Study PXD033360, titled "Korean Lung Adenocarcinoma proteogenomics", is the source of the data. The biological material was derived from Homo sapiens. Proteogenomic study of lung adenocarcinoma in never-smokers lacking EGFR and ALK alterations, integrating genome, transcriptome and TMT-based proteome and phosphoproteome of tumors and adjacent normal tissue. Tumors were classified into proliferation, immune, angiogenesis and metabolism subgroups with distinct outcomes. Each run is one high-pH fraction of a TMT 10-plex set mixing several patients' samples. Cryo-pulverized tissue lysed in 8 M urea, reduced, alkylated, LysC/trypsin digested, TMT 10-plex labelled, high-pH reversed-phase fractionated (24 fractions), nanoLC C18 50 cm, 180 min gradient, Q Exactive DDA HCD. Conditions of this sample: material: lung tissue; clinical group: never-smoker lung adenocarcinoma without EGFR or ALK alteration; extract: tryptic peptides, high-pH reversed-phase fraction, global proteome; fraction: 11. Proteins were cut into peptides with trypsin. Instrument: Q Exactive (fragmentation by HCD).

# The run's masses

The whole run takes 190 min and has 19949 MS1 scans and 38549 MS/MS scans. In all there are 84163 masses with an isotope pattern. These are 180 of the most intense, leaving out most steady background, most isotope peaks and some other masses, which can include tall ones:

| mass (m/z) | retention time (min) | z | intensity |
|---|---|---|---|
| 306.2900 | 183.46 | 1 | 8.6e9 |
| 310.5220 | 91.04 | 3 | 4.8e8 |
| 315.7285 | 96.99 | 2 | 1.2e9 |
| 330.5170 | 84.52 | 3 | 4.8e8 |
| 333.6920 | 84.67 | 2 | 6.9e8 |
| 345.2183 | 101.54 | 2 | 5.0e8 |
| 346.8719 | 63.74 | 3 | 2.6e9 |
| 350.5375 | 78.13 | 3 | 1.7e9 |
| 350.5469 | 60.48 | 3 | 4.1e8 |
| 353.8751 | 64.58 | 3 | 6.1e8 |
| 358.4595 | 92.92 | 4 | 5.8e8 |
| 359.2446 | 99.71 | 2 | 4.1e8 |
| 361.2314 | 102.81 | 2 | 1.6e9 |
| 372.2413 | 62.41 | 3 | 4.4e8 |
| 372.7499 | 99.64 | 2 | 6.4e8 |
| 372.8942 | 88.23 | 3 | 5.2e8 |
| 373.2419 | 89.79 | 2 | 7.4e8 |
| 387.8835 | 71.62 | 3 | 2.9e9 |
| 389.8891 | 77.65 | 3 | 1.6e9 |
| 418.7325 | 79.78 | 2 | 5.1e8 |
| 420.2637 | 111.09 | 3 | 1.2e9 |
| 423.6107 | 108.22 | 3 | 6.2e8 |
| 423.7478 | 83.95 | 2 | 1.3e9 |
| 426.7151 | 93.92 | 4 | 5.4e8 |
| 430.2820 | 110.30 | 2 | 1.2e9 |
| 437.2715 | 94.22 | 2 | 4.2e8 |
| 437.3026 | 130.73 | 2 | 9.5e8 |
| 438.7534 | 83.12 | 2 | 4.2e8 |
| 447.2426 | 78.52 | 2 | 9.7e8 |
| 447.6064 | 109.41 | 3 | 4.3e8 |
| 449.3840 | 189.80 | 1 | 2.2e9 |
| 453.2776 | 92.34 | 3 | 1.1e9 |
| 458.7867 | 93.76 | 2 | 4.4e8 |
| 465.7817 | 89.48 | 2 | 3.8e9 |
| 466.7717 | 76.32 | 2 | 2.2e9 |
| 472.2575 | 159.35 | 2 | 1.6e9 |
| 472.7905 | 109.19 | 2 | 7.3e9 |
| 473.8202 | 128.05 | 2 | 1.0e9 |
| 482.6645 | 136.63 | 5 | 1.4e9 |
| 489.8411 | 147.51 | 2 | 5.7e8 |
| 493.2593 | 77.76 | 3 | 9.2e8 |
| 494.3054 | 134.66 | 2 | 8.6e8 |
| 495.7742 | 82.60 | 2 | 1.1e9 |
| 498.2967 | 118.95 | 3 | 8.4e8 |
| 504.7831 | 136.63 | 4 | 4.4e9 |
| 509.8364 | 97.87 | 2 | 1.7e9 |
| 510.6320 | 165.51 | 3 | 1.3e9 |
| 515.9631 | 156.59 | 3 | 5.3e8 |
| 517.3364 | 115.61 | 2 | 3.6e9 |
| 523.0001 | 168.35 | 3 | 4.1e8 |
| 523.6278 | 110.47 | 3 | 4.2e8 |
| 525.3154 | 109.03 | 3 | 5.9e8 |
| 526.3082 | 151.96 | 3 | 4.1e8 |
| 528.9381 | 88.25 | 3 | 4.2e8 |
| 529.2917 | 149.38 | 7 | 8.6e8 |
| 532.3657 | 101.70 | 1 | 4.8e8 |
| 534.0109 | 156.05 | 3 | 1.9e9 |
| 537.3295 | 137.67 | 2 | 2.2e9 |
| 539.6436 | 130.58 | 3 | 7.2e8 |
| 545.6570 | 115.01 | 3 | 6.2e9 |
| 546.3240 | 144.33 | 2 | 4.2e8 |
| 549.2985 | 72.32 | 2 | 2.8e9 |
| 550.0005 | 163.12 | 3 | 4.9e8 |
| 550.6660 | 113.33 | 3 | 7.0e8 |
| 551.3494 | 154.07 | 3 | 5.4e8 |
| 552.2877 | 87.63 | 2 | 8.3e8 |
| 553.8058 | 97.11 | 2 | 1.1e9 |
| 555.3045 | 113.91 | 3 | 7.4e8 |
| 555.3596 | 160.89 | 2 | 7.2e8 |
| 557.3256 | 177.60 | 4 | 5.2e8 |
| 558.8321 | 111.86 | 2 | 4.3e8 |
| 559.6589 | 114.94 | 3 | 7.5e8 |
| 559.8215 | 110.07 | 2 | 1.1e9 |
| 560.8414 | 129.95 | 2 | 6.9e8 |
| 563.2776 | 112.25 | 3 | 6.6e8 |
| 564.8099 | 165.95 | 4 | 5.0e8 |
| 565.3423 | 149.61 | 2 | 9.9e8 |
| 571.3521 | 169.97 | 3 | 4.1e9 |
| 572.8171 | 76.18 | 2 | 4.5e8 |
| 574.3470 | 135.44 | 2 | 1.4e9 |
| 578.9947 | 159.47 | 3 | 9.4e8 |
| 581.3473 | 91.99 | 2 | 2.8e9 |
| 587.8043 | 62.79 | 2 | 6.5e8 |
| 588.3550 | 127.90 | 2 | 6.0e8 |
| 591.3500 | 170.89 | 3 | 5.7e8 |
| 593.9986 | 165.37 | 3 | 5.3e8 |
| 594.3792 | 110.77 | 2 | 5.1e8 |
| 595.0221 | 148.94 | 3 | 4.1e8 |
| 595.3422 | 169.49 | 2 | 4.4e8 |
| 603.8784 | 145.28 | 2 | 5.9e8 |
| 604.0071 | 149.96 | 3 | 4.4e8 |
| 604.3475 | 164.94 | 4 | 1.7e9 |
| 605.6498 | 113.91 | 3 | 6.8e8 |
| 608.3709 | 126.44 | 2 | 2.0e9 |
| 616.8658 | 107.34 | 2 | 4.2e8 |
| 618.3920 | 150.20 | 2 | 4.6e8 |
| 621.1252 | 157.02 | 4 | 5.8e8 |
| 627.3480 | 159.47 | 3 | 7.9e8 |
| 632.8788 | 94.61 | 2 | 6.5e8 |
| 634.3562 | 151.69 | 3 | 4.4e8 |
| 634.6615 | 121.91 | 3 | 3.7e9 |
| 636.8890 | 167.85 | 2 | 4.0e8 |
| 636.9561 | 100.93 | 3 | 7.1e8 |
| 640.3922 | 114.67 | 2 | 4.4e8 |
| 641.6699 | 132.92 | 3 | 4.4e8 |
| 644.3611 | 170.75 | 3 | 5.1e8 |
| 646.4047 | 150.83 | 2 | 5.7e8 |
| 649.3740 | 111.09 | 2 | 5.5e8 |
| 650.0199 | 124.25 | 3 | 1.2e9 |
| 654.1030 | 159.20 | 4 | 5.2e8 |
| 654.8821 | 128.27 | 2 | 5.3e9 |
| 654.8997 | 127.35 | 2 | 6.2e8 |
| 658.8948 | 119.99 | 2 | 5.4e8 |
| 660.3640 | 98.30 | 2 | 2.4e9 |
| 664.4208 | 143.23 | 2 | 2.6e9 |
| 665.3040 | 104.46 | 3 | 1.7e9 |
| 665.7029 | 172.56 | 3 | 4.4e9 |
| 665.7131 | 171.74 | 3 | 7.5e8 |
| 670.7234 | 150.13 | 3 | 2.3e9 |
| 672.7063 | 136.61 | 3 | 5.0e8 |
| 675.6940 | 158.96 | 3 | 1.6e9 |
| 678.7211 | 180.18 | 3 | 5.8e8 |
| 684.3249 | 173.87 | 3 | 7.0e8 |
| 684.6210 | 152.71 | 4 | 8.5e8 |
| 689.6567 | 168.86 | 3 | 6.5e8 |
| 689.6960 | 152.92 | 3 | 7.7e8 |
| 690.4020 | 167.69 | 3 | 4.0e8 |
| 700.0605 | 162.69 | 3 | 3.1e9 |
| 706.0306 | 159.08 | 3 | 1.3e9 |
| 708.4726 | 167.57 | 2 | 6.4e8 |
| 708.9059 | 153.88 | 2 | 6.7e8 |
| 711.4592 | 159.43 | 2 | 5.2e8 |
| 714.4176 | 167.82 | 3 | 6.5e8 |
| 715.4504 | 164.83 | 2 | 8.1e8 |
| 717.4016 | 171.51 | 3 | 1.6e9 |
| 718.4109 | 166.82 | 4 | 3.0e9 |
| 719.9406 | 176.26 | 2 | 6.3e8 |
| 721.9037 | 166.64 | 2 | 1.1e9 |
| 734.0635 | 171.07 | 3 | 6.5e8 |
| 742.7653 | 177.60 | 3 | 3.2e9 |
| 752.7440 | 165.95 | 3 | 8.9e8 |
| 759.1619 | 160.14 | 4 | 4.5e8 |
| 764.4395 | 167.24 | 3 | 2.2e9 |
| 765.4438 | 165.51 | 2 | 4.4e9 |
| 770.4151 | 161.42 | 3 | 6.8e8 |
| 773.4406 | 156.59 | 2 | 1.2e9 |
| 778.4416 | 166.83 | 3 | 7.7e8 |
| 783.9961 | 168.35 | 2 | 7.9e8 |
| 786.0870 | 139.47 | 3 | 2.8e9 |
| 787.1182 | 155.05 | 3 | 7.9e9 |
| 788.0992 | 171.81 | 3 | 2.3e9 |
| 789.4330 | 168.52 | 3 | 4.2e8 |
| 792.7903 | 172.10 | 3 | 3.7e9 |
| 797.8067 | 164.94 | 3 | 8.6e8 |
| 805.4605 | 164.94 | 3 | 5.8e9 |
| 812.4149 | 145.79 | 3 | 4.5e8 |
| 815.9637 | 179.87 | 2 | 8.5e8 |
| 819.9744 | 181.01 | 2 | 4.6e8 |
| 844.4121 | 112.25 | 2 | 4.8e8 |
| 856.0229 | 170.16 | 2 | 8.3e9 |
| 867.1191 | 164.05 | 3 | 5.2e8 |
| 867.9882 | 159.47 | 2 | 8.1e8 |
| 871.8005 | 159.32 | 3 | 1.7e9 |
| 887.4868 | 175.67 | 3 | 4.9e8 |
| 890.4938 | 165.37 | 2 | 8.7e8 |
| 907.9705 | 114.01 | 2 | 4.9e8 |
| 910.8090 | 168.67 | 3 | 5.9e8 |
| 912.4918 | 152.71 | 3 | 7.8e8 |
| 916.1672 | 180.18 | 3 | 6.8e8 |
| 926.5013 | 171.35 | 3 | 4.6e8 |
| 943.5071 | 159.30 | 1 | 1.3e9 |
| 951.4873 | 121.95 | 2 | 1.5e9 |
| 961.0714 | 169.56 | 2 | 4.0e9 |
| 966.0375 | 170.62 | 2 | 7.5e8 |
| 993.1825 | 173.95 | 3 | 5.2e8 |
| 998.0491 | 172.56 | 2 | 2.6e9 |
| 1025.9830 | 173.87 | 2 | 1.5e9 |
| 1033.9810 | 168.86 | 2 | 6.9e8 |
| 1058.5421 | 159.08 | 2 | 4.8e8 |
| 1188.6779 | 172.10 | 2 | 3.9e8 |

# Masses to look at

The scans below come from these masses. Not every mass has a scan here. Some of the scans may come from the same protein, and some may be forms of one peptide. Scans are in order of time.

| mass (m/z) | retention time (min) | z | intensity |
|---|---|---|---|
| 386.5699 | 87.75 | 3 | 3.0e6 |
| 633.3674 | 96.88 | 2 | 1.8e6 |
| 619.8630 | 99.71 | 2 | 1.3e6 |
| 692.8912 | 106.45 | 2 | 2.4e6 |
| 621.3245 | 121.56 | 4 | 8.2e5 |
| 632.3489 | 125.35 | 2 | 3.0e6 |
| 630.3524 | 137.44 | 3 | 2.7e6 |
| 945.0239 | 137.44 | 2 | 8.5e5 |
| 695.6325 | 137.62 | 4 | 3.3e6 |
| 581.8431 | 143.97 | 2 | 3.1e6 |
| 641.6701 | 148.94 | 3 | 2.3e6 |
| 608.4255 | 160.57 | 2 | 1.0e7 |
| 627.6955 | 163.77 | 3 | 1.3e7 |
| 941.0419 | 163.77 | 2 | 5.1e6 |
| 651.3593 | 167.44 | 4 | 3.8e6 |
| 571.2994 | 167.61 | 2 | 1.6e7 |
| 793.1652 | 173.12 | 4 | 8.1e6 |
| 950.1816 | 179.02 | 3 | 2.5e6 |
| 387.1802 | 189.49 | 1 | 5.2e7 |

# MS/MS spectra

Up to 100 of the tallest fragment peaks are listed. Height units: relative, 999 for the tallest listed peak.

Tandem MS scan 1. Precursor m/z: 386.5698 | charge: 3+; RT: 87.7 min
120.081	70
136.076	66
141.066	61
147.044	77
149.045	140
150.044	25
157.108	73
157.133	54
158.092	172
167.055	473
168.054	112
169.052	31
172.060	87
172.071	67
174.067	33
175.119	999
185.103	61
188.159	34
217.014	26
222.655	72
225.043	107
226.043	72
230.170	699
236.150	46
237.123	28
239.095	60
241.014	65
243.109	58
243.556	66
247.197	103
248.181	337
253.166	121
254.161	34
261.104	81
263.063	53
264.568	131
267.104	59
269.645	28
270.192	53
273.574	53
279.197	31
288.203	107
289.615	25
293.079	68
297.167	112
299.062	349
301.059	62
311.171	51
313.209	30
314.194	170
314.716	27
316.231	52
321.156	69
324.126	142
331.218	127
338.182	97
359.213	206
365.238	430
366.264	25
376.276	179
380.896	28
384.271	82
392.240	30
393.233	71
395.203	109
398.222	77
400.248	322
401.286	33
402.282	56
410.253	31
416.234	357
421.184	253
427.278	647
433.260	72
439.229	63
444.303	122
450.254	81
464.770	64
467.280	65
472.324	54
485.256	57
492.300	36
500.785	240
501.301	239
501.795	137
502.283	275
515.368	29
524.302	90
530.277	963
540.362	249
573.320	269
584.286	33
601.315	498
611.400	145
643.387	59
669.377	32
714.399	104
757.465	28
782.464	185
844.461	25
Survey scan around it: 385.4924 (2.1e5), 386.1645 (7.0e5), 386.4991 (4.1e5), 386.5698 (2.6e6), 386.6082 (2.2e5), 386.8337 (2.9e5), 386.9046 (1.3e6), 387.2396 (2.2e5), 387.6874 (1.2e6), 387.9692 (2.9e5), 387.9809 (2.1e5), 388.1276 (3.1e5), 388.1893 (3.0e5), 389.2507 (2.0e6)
Top candidate: [TMT6plex]-ENGALRLR 0.95
From: Kinesin-like protein KIF21B (KIF21B, O75037)
Ion assignments:
157.108 y1-18
158.092 y1-17
175.119 y1
222.655 y3^2
230.170 tag ion
243.109 int NGA
270.192 y2-18
279.197 y4^2
288.203 y2
314.716 y5^2
331.218 a1
359.213 b1
380.896 prec-17^3
400.248 y7^2
427.278 y3-17
444.303 y3
492.300 b7^2
502.283 a3
530.277 b3
540.362 y4-17
573.320 a4
584.286 b4-17
601.315 b4
611.400 y5-17
714.399 b5
782.464 y7-17

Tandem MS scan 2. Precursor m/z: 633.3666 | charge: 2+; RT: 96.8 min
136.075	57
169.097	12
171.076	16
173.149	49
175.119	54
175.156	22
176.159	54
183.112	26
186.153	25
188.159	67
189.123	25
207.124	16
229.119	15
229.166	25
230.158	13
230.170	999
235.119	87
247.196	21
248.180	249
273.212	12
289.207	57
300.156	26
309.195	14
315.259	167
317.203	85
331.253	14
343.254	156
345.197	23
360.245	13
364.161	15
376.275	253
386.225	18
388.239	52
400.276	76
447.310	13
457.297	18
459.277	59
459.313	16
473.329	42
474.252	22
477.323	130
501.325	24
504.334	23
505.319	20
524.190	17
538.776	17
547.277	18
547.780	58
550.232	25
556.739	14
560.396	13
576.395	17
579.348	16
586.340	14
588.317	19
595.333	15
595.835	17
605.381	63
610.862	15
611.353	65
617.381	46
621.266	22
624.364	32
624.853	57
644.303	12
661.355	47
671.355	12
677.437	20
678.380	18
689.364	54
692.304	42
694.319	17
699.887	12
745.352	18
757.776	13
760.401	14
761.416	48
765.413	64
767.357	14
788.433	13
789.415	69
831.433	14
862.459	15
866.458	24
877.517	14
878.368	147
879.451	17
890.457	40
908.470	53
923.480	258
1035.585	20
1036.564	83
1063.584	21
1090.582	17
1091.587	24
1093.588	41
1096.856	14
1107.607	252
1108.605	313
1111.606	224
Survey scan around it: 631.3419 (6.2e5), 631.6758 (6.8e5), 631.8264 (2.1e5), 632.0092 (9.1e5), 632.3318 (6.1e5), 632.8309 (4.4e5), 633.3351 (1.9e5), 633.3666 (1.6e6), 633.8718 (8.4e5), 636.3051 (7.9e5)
Top candidate: [TMT6plex]-IGTC[Carbamidomethyl]QTK[TMT6plex] 0.90; alternatively [TMT6plex]-LGTC[Carbamidomethyl]QTK[TMT6plex] 0.05
From: Inositol 1,4,5-trisphosphate-gated calcium channel ITPR2 (ITPR2, Q14571) (or a close relative)
Ion assignments (first sequence):
230.170 tag ion
315.259 a1
343.254 b1
376.275 y1
400.276 b2
459.313 y2-18
473.329 a3
477.323 y2
501.325 b3
605.381 y3
624.364 prec-18^2
624.853 prec-17^2
661.355 b4
761.416 a5
765.413 y4
789.415 b5
862.459 a6
866.458 y5
890.457 b6
923.480 y6

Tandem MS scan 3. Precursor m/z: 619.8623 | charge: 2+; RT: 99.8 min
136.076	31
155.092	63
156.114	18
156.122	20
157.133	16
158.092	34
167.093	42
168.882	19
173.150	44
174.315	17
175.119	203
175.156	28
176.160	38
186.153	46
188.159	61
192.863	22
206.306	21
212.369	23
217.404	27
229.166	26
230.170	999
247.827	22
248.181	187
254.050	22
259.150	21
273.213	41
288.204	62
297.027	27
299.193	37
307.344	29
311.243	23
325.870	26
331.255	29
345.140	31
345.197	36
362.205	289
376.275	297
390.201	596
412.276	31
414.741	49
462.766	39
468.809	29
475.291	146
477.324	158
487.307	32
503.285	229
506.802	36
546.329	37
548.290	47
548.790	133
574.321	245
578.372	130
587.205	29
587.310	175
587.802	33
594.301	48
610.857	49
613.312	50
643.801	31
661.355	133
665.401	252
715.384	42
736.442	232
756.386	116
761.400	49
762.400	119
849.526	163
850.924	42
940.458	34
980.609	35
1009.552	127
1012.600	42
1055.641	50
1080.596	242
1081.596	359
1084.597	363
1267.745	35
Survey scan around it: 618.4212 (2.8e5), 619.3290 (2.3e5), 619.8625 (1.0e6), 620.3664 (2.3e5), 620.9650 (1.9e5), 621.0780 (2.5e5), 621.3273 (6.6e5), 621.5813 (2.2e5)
Top candidate: [TMT6plex]-C[Carbamidomethyl]LASTTK[TMT6plex] 0.99
From: Small subunit processome component 20 homolog (UTP20, O75691)
Ion assignments:
230.170 tag ion
362.205 a1
376.275 y1
390.201 b1
475.291 a2
477.324 y2
503.285 b2
546.329 a3
574.321 b3
578.372 y3
610.857 prec-18^2
661.355 b4
665.401 y4
736.442 y5
762.400 b5
849.526 y6

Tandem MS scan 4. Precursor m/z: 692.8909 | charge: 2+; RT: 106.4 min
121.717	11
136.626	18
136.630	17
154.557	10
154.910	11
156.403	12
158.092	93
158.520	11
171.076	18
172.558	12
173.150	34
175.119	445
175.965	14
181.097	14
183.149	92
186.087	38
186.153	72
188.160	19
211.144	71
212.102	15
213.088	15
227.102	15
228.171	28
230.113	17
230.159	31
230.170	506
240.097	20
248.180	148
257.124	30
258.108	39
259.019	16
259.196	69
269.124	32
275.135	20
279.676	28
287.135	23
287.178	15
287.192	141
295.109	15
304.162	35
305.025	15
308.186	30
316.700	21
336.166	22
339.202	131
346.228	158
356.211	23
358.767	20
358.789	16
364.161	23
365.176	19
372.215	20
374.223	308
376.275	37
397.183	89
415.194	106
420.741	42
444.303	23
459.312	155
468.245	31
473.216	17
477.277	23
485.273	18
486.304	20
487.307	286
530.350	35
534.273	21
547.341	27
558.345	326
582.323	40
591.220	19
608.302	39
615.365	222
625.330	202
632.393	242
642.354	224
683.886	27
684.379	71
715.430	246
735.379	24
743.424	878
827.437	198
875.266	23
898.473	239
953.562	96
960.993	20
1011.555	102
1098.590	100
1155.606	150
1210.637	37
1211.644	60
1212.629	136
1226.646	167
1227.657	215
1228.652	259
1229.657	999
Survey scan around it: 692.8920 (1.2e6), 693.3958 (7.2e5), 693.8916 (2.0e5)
Top candidate: [TMT6plex]-GSLAGQPLQER 0.99
From: Apolipoprotein E (APOE, P02649)
Ion assignments:
158.092 y1-17
175.119 y1
183.149 int PL-28
186.087 int GQ
211.144 int PL
230.113 int QE-28
230.170 tag ion
240.097 int QE-18
257.124 int AGQ
258.108 int QE
259.196 a1
287.135 y2-17
287.192 b1
304.162 y2
339.202 int QPL
346.228 a2
356.211 b2-18
374.223 b2
415.194 y3-17
459.312 a3
468.245 int PLQE
487.307 b3
530.350 a4
558.345 b4
615.365 b5
625.330 y5-17
642.354 y5
683.886 prec-18^2
684.379 prec-17^2
715.430 a6
743.424 b6
827.437 y7
898.473 y8
953.562 b8
1011.555 y9
1098.590 y10

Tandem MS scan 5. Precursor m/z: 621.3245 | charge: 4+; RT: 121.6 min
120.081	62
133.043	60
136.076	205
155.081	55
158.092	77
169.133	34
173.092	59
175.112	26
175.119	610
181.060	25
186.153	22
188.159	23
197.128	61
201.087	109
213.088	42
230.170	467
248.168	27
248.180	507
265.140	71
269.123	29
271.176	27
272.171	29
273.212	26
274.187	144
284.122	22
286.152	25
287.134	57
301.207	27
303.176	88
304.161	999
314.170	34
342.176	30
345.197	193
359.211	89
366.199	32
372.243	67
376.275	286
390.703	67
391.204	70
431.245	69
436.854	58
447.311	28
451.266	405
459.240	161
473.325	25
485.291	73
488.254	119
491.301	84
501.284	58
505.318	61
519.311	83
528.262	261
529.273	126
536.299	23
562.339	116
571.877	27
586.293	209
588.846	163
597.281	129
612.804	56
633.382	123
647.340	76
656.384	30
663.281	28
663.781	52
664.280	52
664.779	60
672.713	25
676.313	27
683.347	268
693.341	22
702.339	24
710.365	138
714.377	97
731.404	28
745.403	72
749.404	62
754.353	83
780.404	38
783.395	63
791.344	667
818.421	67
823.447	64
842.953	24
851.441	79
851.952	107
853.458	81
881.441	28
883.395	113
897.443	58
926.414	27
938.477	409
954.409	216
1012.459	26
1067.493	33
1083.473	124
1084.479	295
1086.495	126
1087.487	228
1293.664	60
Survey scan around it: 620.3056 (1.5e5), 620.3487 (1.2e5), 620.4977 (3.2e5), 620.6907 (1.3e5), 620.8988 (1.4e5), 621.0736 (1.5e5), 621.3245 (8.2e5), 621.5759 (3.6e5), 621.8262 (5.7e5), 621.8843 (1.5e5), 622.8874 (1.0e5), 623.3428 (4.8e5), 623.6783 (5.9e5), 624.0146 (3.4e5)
Top candidate: [TMT6plex]-AELVC[Carbamidomethyl]LSGPHPVPDPPGPEGAR via the M+1 peak 0.85
From: Esterase OVCA2 (OVCA2, Q8WZ82)
Ion assignments:
133.043 imm(C(cam))
158.092 y1-17
175.119 y1
230.170 tag ion
265.140 y5^2
273.212 a1
286.152 y3-17
301.207 b1
303.176 y3
342.176 y7^2
390.703 y8^2
391.204 y8^2 iso1
529.273 y5
586.293 y6
647.340 b10^2
683.347 y7
745.403 b12^2
780.404 y8
851.441 b14^2

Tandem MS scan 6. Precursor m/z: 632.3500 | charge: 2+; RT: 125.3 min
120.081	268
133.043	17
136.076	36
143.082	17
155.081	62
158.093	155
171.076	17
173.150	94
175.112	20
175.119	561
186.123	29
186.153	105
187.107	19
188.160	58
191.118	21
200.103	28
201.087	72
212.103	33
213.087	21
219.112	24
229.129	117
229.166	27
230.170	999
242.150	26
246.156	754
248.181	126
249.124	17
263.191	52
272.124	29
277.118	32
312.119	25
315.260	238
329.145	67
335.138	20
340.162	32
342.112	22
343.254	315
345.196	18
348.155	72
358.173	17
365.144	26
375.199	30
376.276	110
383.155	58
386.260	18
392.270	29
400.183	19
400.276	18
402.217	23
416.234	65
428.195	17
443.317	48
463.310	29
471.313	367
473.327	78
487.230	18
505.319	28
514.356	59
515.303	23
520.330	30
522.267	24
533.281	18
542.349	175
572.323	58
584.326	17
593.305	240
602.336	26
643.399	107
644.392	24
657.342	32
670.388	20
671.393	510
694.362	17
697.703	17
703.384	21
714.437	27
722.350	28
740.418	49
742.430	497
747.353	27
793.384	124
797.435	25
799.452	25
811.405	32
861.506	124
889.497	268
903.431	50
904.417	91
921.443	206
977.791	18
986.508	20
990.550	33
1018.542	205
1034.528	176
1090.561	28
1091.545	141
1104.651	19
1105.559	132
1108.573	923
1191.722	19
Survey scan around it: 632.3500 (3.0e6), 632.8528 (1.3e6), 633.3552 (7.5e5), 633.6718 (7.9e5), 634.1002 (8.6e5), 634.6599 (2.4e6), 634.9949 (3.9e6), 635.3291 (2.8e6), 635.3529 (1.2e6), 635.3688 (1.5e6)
Top candidate: [TMT6plex]-LQAEAFQ[Deamidated]AR 0.99
From: Apolipoprotein E (APOE, P02649)
Ion assignments:
120.081 imm(F)
158.093 y1-17
175.119 y1
191.118 int AF-28
200.103 int QA
201.087 int AE
219.112 int AF
229.129 y2-17
230.170 tag ion
246.156 y2
249.124 int FQ[Deamidated]-28
272.124 int AEA
277.118 int FQ[Deamidated]
315.260 a1
329.145 int QAE
343.254 b1
348.155 int EAF
358.173 y3-17
375.199 y3
400.183 int QAEA
443.317 a2
471.313 b2
514.356 a3
522.267 y4
542.349 b3
593.305 y5
643.399 a4
671.393 b4
714.437 a5
722.350 y6
742.430 b5
793.384 y7
861.506 a6
889.497 b6
903.431 y8-18
904.417 y8-17
921.443 y8
990.550 a7
1018.542 b7

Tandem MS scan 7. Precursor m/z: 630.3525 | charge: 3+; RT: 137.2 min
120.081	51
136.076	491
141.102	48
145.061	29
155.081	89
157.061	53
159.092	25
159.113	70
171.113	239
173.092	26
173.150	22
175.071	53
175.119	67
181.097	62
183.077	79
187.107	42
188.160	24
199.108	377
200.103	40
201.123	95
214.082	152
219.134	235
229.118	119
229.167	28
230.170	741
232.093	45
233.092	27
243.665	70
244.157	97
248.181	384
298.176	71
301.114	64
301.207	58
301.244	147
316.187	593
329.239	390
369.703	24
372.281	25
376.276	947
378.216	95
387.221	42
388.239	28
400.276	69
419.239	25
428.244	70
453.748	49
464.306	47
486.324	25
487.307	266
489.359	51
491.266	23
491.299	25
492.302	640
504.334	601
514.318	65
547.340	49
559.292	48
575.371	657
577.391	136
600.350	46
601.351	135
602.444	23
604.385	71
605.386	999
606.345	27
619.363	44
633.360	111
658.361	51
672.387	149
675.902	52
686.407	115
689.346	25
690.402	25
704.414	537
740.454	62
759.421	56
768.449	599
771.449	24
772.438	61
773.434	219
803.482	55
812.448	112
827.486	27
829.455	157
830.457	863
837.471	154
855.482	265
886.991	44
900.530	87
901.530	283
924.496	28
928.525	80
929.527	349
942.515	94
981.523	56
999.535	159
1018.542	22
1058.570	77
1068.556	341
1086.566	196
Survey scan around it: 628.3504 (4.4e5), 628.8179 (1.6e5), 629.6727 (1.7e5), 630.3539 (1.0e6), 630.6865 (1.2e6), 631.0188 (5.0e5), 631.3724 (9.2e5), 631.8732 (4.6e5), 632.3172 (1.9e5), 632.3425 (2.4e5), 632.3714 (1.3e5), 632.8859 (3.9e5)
Top candidate: [TMT6plex]-VYIYSSGSVEAQK[TMT6plex] 0.99
From: Enolase-phosphatase E1 (ENOPH1, Q9UHY7)
Ion assignments:
136.076 imm(Y)
145.061 int SG
157.061 int SS-18
159.113 int SV-28
175.071 int SS
187.107 int SV
200.103 int AQ
201.123 int VE-28
214.082 int SSG-18
229.118 int VE
230.170 tag ion
232.093 int SSG
244.157 y2-17^2
301.244 a1
329.239 b1
376.276 y1
464.306 a2
486.324 y2-18
487.307 y2-17
492.302 b2
504.334 y2
575.371 y3
577.391 a3
605.386 b3
686.407 y4-18
704.414 y4
740.454 a4
768.449 b4
803.482 y5
827.486 a5
837.471 b5-18
855.482 b5
924.496 b6-18
929.527 y7-18
942.515 b6
981.523 b7-18
999.535 b7
1058.570 a8
1068.556 b8-18
1086.566 b8

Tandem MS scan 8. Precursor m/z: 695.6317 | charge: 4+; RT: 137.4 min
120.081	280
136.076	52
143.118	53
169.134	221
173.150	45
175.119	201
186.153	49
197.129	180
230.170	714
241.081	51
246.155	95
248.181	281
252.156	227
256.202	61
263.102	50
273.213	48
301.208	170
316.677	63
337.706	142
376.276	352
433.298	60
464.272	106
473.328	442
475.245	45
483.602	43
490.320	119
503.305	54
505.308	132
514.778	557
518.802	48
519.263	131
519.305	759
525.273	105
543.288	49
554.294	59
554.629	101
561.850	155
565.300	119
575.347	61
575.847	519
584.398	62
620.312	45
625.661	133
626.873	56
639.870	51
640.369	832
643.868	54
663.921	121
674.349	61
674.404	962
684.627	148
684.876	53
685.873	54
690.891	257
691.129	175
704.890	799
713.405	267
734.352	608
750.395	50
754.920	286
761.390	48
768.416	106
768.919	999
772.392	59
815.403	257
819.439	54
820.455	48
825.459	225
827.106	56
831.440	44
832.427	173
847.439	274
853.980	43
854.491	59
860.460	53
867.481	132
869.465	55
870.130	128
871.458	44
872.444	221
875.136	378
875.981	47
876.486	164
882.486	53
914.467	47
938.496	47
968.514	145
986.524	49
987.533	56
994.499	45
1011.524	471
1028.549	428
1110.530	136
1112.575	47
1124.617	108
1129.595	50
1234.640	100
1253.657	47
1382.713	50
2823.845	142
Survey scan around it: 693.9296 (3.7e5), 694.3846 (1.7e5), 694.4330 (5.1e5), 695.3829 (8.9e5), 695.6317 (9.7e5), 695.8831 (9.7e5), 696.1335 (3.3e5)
Top candidate: [TMT6plex]-AYK[TMT6plex]SELEEQLTPVAEETRAR via the M+1 peak 0.99
From: Apolipoprotein E (APOE, P02649)
Ion assignments:
136.076 imm(Y)
169.134 int PV-28
175.119 y1
197.129 int PV
230.170 tag ion
246.155 y2
252.156 y4^2
273.213 a1
301.208 b1
316.677 y5^2
464.272 b2
503.305 y4
514.778 y9^2
519.305 b5^2
565.300 y10^2
575.847 b6^2
640.369 b7^2
685.873 y12^2
691.129 prec-17^4
704.890 b8^2
750.395 y13^2
761.390 y6
768.919 b9^2
815.403 y7-17
825.459 b10^2
832.427 y7
871.458 y15^2
875.981 b11^2
876.486 b11^2 iso1
914.467 y8-17
1011.524 y9-17
1028.549 y9
1112.575 y10-17
1129.595 y10

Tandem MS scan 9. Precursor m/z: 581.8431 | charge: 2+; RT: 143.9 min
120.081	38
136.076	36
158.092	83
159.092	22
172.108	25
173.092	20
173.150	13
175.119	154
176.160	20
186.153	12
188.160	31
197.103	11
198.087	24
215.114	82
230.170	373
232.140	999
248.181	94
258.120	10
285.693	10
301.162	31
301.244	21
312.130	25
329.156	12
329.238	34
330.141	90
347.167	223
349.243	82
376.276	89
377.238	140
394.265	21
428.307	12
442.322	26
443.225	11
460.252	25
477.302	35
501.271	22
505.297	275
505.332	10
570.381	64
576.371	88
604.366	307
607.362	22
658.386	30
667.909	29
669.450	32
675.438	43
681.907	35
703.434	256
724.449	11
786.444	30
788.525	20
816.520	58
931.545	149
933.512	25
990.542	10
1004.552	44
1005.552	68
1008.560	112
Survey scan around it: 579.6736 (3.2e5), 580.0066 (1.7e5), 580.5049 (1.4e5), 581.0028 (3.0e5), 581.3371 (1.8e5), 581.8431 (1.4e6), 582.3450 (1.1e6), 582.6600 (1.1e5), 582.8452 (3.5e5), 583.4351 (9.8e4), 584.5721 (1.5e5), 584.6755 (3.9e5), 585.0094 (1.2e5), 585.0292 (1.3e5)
Top candidate: [TMT6plex]-FQVVIN[Deamidated]GR 0.99
From: Double-stranded RNA-specific adenosine deaminase (ADAR, P55265)
Ion assignments:
120.081 imm(F)
158.092 y1-17
175.119 y1
215.114 y2-17
230.170 tag ion
232.140 y2
329.156 y3-18
330.141 y3-17
347.167 y3
349.243 a1
377.238 b1
443.225 y4-17
460.252 y4
477.302 a2
505.297 b2
576.371 a3
604.366 b3
658.386 y6
675.438 a4
703.434 b4
786.444 y7
788.525 a5
816.520 b5
931.545 b6

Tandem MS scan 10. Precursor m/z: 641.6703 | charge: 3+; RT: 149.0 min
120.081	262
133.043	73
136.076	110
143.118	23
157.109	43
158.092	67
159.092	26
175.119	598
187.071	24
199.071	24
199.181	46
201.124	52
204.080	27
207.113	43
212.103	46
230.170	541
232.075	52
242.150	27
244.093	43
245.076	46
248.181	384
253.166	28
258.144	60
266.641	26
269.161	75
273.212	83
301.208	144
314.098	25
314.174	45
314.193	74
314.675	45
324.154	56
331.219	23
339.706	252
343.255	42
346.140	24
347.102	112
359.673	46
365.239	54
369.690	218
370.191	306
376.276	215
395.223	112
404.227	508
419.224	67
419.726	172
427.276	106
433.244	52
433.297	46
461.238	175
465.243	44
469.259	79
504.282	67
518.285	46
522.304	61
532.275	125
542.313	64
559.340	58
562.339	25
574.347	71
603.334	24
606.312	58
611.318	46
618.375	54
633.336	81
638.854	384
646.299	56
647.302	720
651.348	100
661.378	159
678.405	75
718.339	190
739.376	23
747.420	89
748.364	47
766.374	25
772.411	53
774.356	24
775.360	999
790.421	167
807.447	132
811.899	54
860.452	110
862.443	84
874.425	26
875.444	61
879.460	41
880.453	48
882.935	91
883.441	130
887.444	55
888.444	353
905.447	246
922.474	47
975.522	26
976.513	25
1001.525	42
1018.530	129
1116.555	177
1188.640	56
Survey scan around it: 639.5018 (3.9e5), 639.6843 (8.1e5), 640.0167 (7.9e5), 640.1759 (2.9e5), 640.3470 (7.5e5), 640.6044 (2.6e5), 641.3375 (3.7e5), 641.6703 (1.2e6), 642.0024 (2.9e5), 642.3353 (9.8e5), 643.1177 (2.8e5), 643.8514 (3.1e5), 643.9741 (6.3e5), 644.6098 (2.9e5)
Top candidate: [TMT6plex]-AC[Carbamidomethyl]ADAGLLDESFLRR 0.99
From: Ubiquitin conjugation factor E4 B (UBE4B, O95155)
Ion assignments:
120.081 imm(F)
133.043 imm(C(cam))
157.109 y1-18
158.092 y1-17
175.119 y1
187.071 int AD
204.080 int C[Carbamidomethyl]A-28
230.170 tag ion
232.075 int C[Carbamidomethyl]A
242.150 int AGL
244.093 int DAG
245.076 int DE
273.212 a1
301.208 b1
314.193 y2-17
331.219 y2
339.706 y5^2
347.102 int C[Carbamidomethyl]AD
395.223 y6-18^2
404.227 y6^2
427.276 y3-17
433.244 a2
461.238 b2
504.282 a3
518.285 y8^2
532.275 b3
574.347 y4-17
603.334 y10^2
638.854 y11^2
647.302 b4
661.378 y5-17
678.405 y5
718.339 b5
775.360 b6
790.421 y6-17
807.447 y6
811.899 y14^2
860.452 a7
888.444 b7
905.447 y7-17
922.474 y7
1001.525 b8
1018.530 y8-17
1116.555 b9
1188.640 y10-17

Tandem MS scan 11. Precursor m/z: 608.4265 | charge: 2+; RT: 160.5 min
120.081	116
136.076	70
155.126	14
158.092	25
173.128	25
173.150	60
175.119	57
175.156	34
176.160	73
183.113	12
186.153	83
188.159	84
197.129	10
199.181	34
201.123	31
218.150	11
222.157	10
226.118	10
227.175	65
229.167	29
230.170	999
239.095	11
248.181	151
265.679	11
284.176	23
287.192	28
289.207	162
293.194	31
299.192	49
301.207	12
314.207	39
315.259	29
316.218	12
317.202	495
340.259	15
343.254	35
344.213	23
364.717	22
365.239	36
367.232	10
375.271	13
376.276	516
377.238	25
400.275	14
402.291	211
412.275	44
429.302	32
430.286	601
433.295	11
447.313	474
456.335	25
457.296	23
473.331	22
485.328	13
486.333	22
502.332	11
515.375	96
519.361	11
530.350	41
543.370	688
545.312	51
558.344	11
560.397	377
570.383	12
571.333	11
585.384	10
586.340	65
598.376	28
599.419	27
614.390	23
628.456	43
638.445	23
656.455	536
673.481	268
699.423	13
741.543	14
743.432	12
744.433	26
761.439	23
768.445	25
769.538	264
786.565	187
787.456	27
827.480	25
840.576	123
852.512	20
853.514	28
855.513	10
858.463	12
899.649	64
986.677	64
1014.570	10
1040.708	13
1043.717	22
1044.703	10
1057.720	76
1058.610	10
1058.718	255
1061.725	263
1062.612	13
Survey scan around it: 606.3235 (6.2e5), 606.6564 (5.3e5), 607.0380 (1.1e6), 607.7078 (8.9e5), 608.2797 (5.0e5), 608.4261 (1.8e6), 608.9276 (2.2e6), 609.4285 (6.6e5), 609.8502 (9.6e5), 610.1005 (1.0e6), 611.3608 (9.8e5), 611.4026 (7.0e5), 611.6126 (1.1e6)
Top candidate: [TMT6plex]-SLLLLAK[TMT6plex] 0.99
From: RasGAP-activating-like protein 1 (RASAL1, O95294)
Ion assignments:
199.181 int LL-28
227.175 int LL
230.170 tag ion
289.207 a1
317.202 b1
340.259 int LLL
376.276 y1
402.291 a2
412.275 b2-18
429.302 y2-18
430.286 b2
447.313 y2
515.375 a3
543.370 b3
560.397 y3
599.419 prec-18^2
628.456 a4
638.445 b4-18
656.455 b4
673.481 y4
741.543 a5
769.538 b5
786.565 y5
840.576 b6
899.649 y6

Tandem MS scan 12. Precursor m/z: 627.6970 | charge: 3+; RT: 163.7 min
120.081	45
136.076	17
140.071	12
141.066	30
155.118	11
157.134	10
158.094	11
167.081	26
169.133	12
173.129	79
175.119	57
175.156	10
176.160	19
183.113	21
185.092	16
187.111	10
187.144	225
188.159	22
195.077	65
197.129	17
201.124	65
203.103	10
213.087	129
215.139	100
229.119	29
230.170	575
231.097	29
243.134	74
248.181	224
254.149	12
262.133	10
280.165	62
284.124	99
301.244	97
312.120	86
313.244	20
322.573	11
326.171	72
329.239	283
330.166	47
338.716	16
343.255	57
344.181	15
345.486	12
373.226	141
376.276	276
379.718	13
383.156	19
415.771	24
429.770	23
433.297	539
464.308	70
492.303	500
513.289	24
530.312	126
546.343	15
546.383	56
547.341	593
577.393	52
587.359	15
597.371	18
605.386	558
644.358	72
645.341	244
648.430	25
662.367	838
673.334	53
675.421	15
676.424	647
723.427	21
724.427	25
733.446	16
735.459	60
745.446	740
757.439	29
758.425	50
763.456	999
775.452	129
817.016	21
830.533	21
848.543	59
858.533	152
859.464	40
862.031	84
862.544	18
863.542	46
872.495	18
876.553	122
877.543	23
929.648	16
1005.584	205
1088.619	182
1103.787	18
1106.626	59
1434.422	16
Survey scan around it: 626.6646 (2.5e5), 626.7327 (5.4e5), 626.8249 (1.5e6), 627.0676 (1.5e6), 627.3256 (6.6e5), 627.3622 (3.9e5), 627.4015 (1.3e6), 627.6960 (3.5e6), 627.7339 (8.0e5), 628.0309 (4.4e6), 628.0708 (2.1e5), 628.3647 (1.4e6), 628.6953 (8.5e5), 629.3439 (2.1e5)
Top candidate: [TMT6plex]-VYLASLETLDNGK[TMT6plex] 0.99
From: Aldehyde dehydrogenase X, mitochondrial (ALDH1B1, P30837)
Ion assignments:
136.076 imm(Y)
173.129 int SL-28
183.113 int SL-18
187.144 int TL-28
197.129 int TL-18
201.124 int SL
203.103 int ET-28
213.087 int ET-18
215.139 int TL
229.119 int LD
230.170 tag ion
231.097 int ET
243.134 int LE
301.244 a1
326.171 int LET-18
329.239 b1
330.166 int SLE
344.181 int LET
376.276 y1
379.718 y5-17^2
433.297 y2
464.308 a2
492.303 b2
530.312 y3-17
547.341 y3
577.393 a3
605.386 b3
644.358 y4-18
645.341 y4-17
648.430 a4
662.367 y4
676.424 b4
735.459 a5
745.446 b5-18
757.439 y5-18
758.425 y5-17
763.456 b5
775.452 y5
858.533 b6-18
1005.584 b7
1088.619 b8-18
1106.626 b8

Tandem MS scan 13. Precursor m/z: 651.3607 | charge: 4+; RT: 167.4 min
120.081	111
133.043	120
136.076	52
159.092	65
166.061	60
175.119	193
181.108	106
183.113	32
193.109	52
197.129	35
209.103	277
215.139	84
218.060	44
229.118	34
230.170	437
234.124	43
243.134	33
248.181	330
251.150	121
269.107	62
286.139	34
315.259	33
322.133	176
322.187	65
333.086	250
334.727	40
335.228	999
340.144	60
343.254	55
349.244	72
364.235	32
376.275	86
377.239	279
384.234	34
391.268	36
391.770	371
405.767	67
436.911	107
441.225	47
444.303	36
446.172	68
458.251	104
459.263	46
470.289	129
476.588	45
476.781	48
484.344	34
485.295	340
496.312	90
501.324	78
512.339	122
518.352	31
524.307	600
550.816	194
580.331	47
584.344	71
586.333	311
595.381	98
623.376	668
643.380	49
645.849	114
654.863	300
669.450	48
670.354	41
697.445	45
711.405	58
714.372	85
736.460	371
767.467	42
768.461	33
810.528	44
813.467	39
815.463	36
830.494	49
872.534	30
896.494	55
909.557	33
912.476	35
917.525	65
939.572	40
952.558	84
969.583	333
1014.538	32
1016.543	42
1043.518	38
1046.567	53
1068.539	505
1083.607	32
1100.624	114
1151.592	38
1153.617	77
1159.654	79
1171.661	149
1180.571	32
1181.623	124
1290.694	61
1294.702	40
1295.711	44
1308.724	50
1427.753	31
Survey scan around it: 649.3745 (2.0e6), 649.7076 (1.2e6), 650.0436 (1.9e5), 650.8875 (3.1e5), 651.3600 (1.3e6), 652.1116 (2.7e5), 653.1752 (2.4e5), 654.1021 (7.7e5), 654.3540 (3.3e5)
Top candidate: [TMT6plex]-FFVLC[Carbamidomethyl]GDLIHAMPGK[TMT6plex]PWR 0.99
From: Serine/threonine-protein phosphatase CPPED1 (CPPED1, Q9BRF8)
Ion assignments:
120.081 imm(F)
133.043 imm(C(cam))
159.092 imm(W)
175.119 y1
181.108 int HA-28
209.103 int HA
218.060 int C[Carbamidomethyl]G
229.118 int DL
230.170 tag ion
251.150 int IH
286.139 int GDL
322.187 int IHA
333.086 int C[Carbamidomethyl]GD
340.144 int HAM
349.244 a1
364.235 int LIH
377.239 b1
436.911 y9^3
441.225 y3-17
446.172 int LC[Carbamidomethyl]GD
458.251 y3
476.781 y6-17^2
485.295 y6^2
496.312 a2
512.339 int PGK[TMT6plex]
524.307 b2
550.816 y7^2
586.333 y8^2
595.381 a3
623.376 b3
643.380 int MPGK[TMT6plex]
654.863 y9^2
711.405 y10^2
736.460 b4
872.534 y5
896.494 b5
952.558 y6-17
969.583 y6
1068.539 b7
1083.607 y7-17
1100.624 y7
1171.661 y8
1181.623 b8
1294.702 b9
1295.711 b9 iso1
1308.724 y9

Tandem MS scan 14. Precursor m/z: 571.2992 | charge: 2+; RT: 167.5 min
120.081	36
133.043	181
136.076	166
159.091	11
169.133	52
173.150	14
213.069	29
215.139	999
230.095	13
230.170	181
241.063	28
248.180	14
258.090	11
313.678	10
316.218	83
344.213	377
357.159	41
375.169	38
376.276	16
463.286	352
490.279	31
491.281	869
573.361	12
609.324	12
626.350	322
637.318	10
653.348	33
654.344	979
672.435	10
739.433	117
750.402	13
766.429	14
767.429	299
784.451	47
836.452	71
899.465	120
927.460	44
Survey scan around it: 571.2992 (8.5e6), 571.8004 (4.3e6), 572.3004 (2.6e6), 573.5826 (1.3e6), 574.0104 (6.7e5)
Top candidate: [TMT6plex]-NFYLC[Carbamidomethyl]PV 0.98
From: Double-stranded RNA-specific adenosine deaminase (ADAR, P55265)
Ion assignments:
120.081 imm(F)
133.043 imm(C(cam))
136.076 imm(Y)
215.139 y2
230.095 int C[Carbamidomethyl]P-28
230.170 tag ion
258.090 int C[Carbamidomethyl]P
316.218 a1
344.213 b1
357.159 y3-18
375.169 y3
463.286 a2
491.281 b2
626.350 a3
637.318 b3-17
654.344 b3
739.433 a4
750.402 b4-17
767.429 b4
899.465 a5
927.460 b5

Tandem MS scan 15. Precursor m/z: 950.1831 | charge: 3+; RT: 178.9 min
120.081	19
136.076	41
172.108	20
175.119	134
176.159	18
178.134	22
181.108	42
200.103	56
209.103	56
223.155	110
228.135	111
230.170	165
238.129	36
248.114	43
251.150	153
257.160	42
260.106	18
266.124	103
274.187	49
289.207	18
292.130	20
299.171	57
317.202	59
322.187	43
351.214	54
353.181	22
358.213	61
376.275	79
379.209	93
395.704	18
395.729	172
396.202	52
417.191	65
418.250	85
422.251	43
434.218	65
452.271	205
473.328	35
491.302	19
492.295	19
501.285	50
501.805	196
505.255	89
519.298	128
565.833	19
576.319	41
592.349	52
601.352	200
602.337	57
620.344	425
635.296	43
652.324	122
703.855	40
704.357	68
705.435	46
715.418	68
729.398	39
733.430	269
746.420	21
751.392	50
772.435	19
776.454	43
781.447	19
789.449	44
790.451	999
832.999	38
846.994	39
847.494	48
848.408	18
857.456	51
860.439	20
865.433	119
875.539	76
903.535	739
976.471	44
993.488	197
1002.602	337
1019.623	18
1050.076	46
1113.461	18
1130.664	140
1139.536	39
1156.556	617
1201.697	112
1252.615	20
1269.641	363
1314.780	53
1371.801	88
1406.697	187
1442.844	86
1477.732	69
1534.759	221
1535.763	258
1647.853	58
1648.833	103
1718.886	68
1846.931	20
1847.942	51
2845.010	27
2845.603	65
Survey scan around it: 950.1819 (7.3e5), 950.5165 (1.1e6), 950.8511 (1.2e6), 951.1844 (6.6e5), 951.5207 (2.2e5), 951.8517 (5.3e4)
Top candidate: [TMT6plex]-STTTIGLVQALGAHLYQNVFAC[Carbamidomethyl]VR 0.99
From: C-1-tetrahydrofolate synthase, cytoplasmic (MTHFD1, P11586)
Ion assignments:
120.081 imm(F)
136.076 imm(Y)
172.108 int QA-28
175.119 y1
181.108 int AH-28
200.103 int QA
209.103 int AH
223.155 int HL-28
228.135 int VQ
230.170 tag ion
251.150 int HL
257.160 y2-17
260.106 int C[Carbamidomethyl]V
266.124 int GAH
274.187 y2
289.207 a1
292.130 int YQ
299.171 int VQA
317.202 b1
322.187 int AHL
379.209 int LGAH
417.191 y3-17
418.250 b2
434.218 y3
491.302 a3
501.285 b3-18
505.255 y4
519.298 b3
592.349 a4
602.337 b4-18
620.344 b4
635.296 y5-17
652.324 y5
703.855 y11^2
704.357 y11^2 iso1
705.435 a5
715.418 b5-18
733.430 b5
751.392 y6
772.435 b6-18
781.447 b14-18^2
790.451 b6
846.994 b15^2
847.494 b15^2 iso1
848.408 y7-17
865.433 y7
875.539 a7
903.535 b7
976.471 y8-17
993.488 y8
1002.602 b8
1130.664 b9
1139.536 y9-17
1156.556 y9
1201.697 b10
1252.615 y10-17
1269.641 y10
1314.780 b11
1371.801 b12
1406.697 y11
1442.844 b13
1477.732 y12
1534.759 y13
1535.763 y13 iso1
1647.853 y14
1718.886 y15
1846.931 y16

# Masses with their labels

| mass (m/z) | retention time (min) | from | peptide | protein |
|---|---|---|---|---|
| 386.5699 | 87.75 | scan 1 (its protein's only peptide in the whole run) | [TMT6plex]-ENGALRLR | KIF21B (rests on one peptide) |
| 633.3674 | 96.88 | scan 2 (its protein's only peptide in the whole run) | [TMT6plex]-IGTC[Carbamidomethyl]QTK[TMT6plex] | ITPR2 (or a close relative) (rests on one peptide) |
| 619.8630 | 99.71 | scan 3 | [TMT6plex]-C[Carbamidomethyl]LASTTK[TMT6plex] | UTP20 |
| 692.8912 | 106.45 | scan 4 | [TMT6plex]-GSLAGQPLQER | APOE |
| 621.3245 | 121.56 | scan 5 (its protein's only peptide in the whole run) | [TMT6plex]-AELVC[Carbamidomethyl]LSGPHPVPDPPGPEGAR via the M+1 peak | OVCA2 (rests on one peptide) |
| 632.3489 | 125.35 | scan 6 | [TMT6plex]-LQAEAFQ[Deamidated]AR | APOE |
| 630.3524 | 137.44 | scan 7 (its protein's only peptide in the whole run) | [TMT6plex]-VYIYSSGSVEAQK[TMT6plex] | ENOPH1 (rests on one peptide) |
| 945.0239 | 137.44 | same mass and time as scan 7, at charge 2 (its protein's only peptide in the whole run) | [TMT6plex]-VYIYSSGSVEAQK[TMT6plex] | ENOPH1 (rests on one peptide) |
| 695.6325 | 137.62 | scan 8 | [TMT6plex]-AYK[TMT6plex]SELEEQLTPVAEETRAR via the M+1 peak | APOE |
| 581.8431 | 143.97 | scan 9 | [TMT6plex]-FQVVIN[Deamidated]GR | ADAR |
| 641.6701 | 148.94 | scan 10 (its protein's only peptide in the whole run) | [TMT6plex]-AC[Carbamidomethyl]ADAGLLDESFLRR | UBE4B (rests on one peptide) |
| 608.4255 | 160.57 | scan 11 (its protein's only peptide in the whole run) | [TMT6plex]-SLLLLAK[TMT6plex] | RASAL1 (rests on one peptide) |
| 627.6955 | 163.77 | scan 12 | [TMT6plex]-VYLASLETLDNGK[TMT6plex] | ALDH1B1 |
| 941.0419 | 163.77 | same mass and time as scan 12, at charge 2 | [TMT6plex]-VYLASLETLDNGK[TMT6plex] | ALDH1B1 |
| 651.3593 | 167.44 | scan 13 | [TMT6plex]-FFVLC[Carbamidomethyl]GDLIHAMPGK[TMT6plex]PWR | CPPED1 |
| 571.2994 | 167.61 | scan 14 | [TMT6plex]-NFYLC[Carbamidomethyl]PV | ADAR |
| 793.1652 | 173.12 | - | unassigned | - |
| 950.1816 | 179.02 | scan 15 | [TMT6plex]-STTTIGLVQALGAHLYQNVFAC[Carbamidomethyl]VR | MTHFD1 |
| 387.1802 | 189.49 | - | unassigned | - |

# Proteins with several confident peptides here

- Scans 4, 6 and 8: 3 peptides of Apolipoprotein E (APOE, P02649). These scans cover residues 91-110, 214-224 and 270-278 of its 317 residues.
- Scans 9 and 14: 2 peptides of Double-stranded RNA-specific adenosine deaminase (ADAR, P55265). These scans cover residues 537-544 and 1220-1226 of its 1226 residues.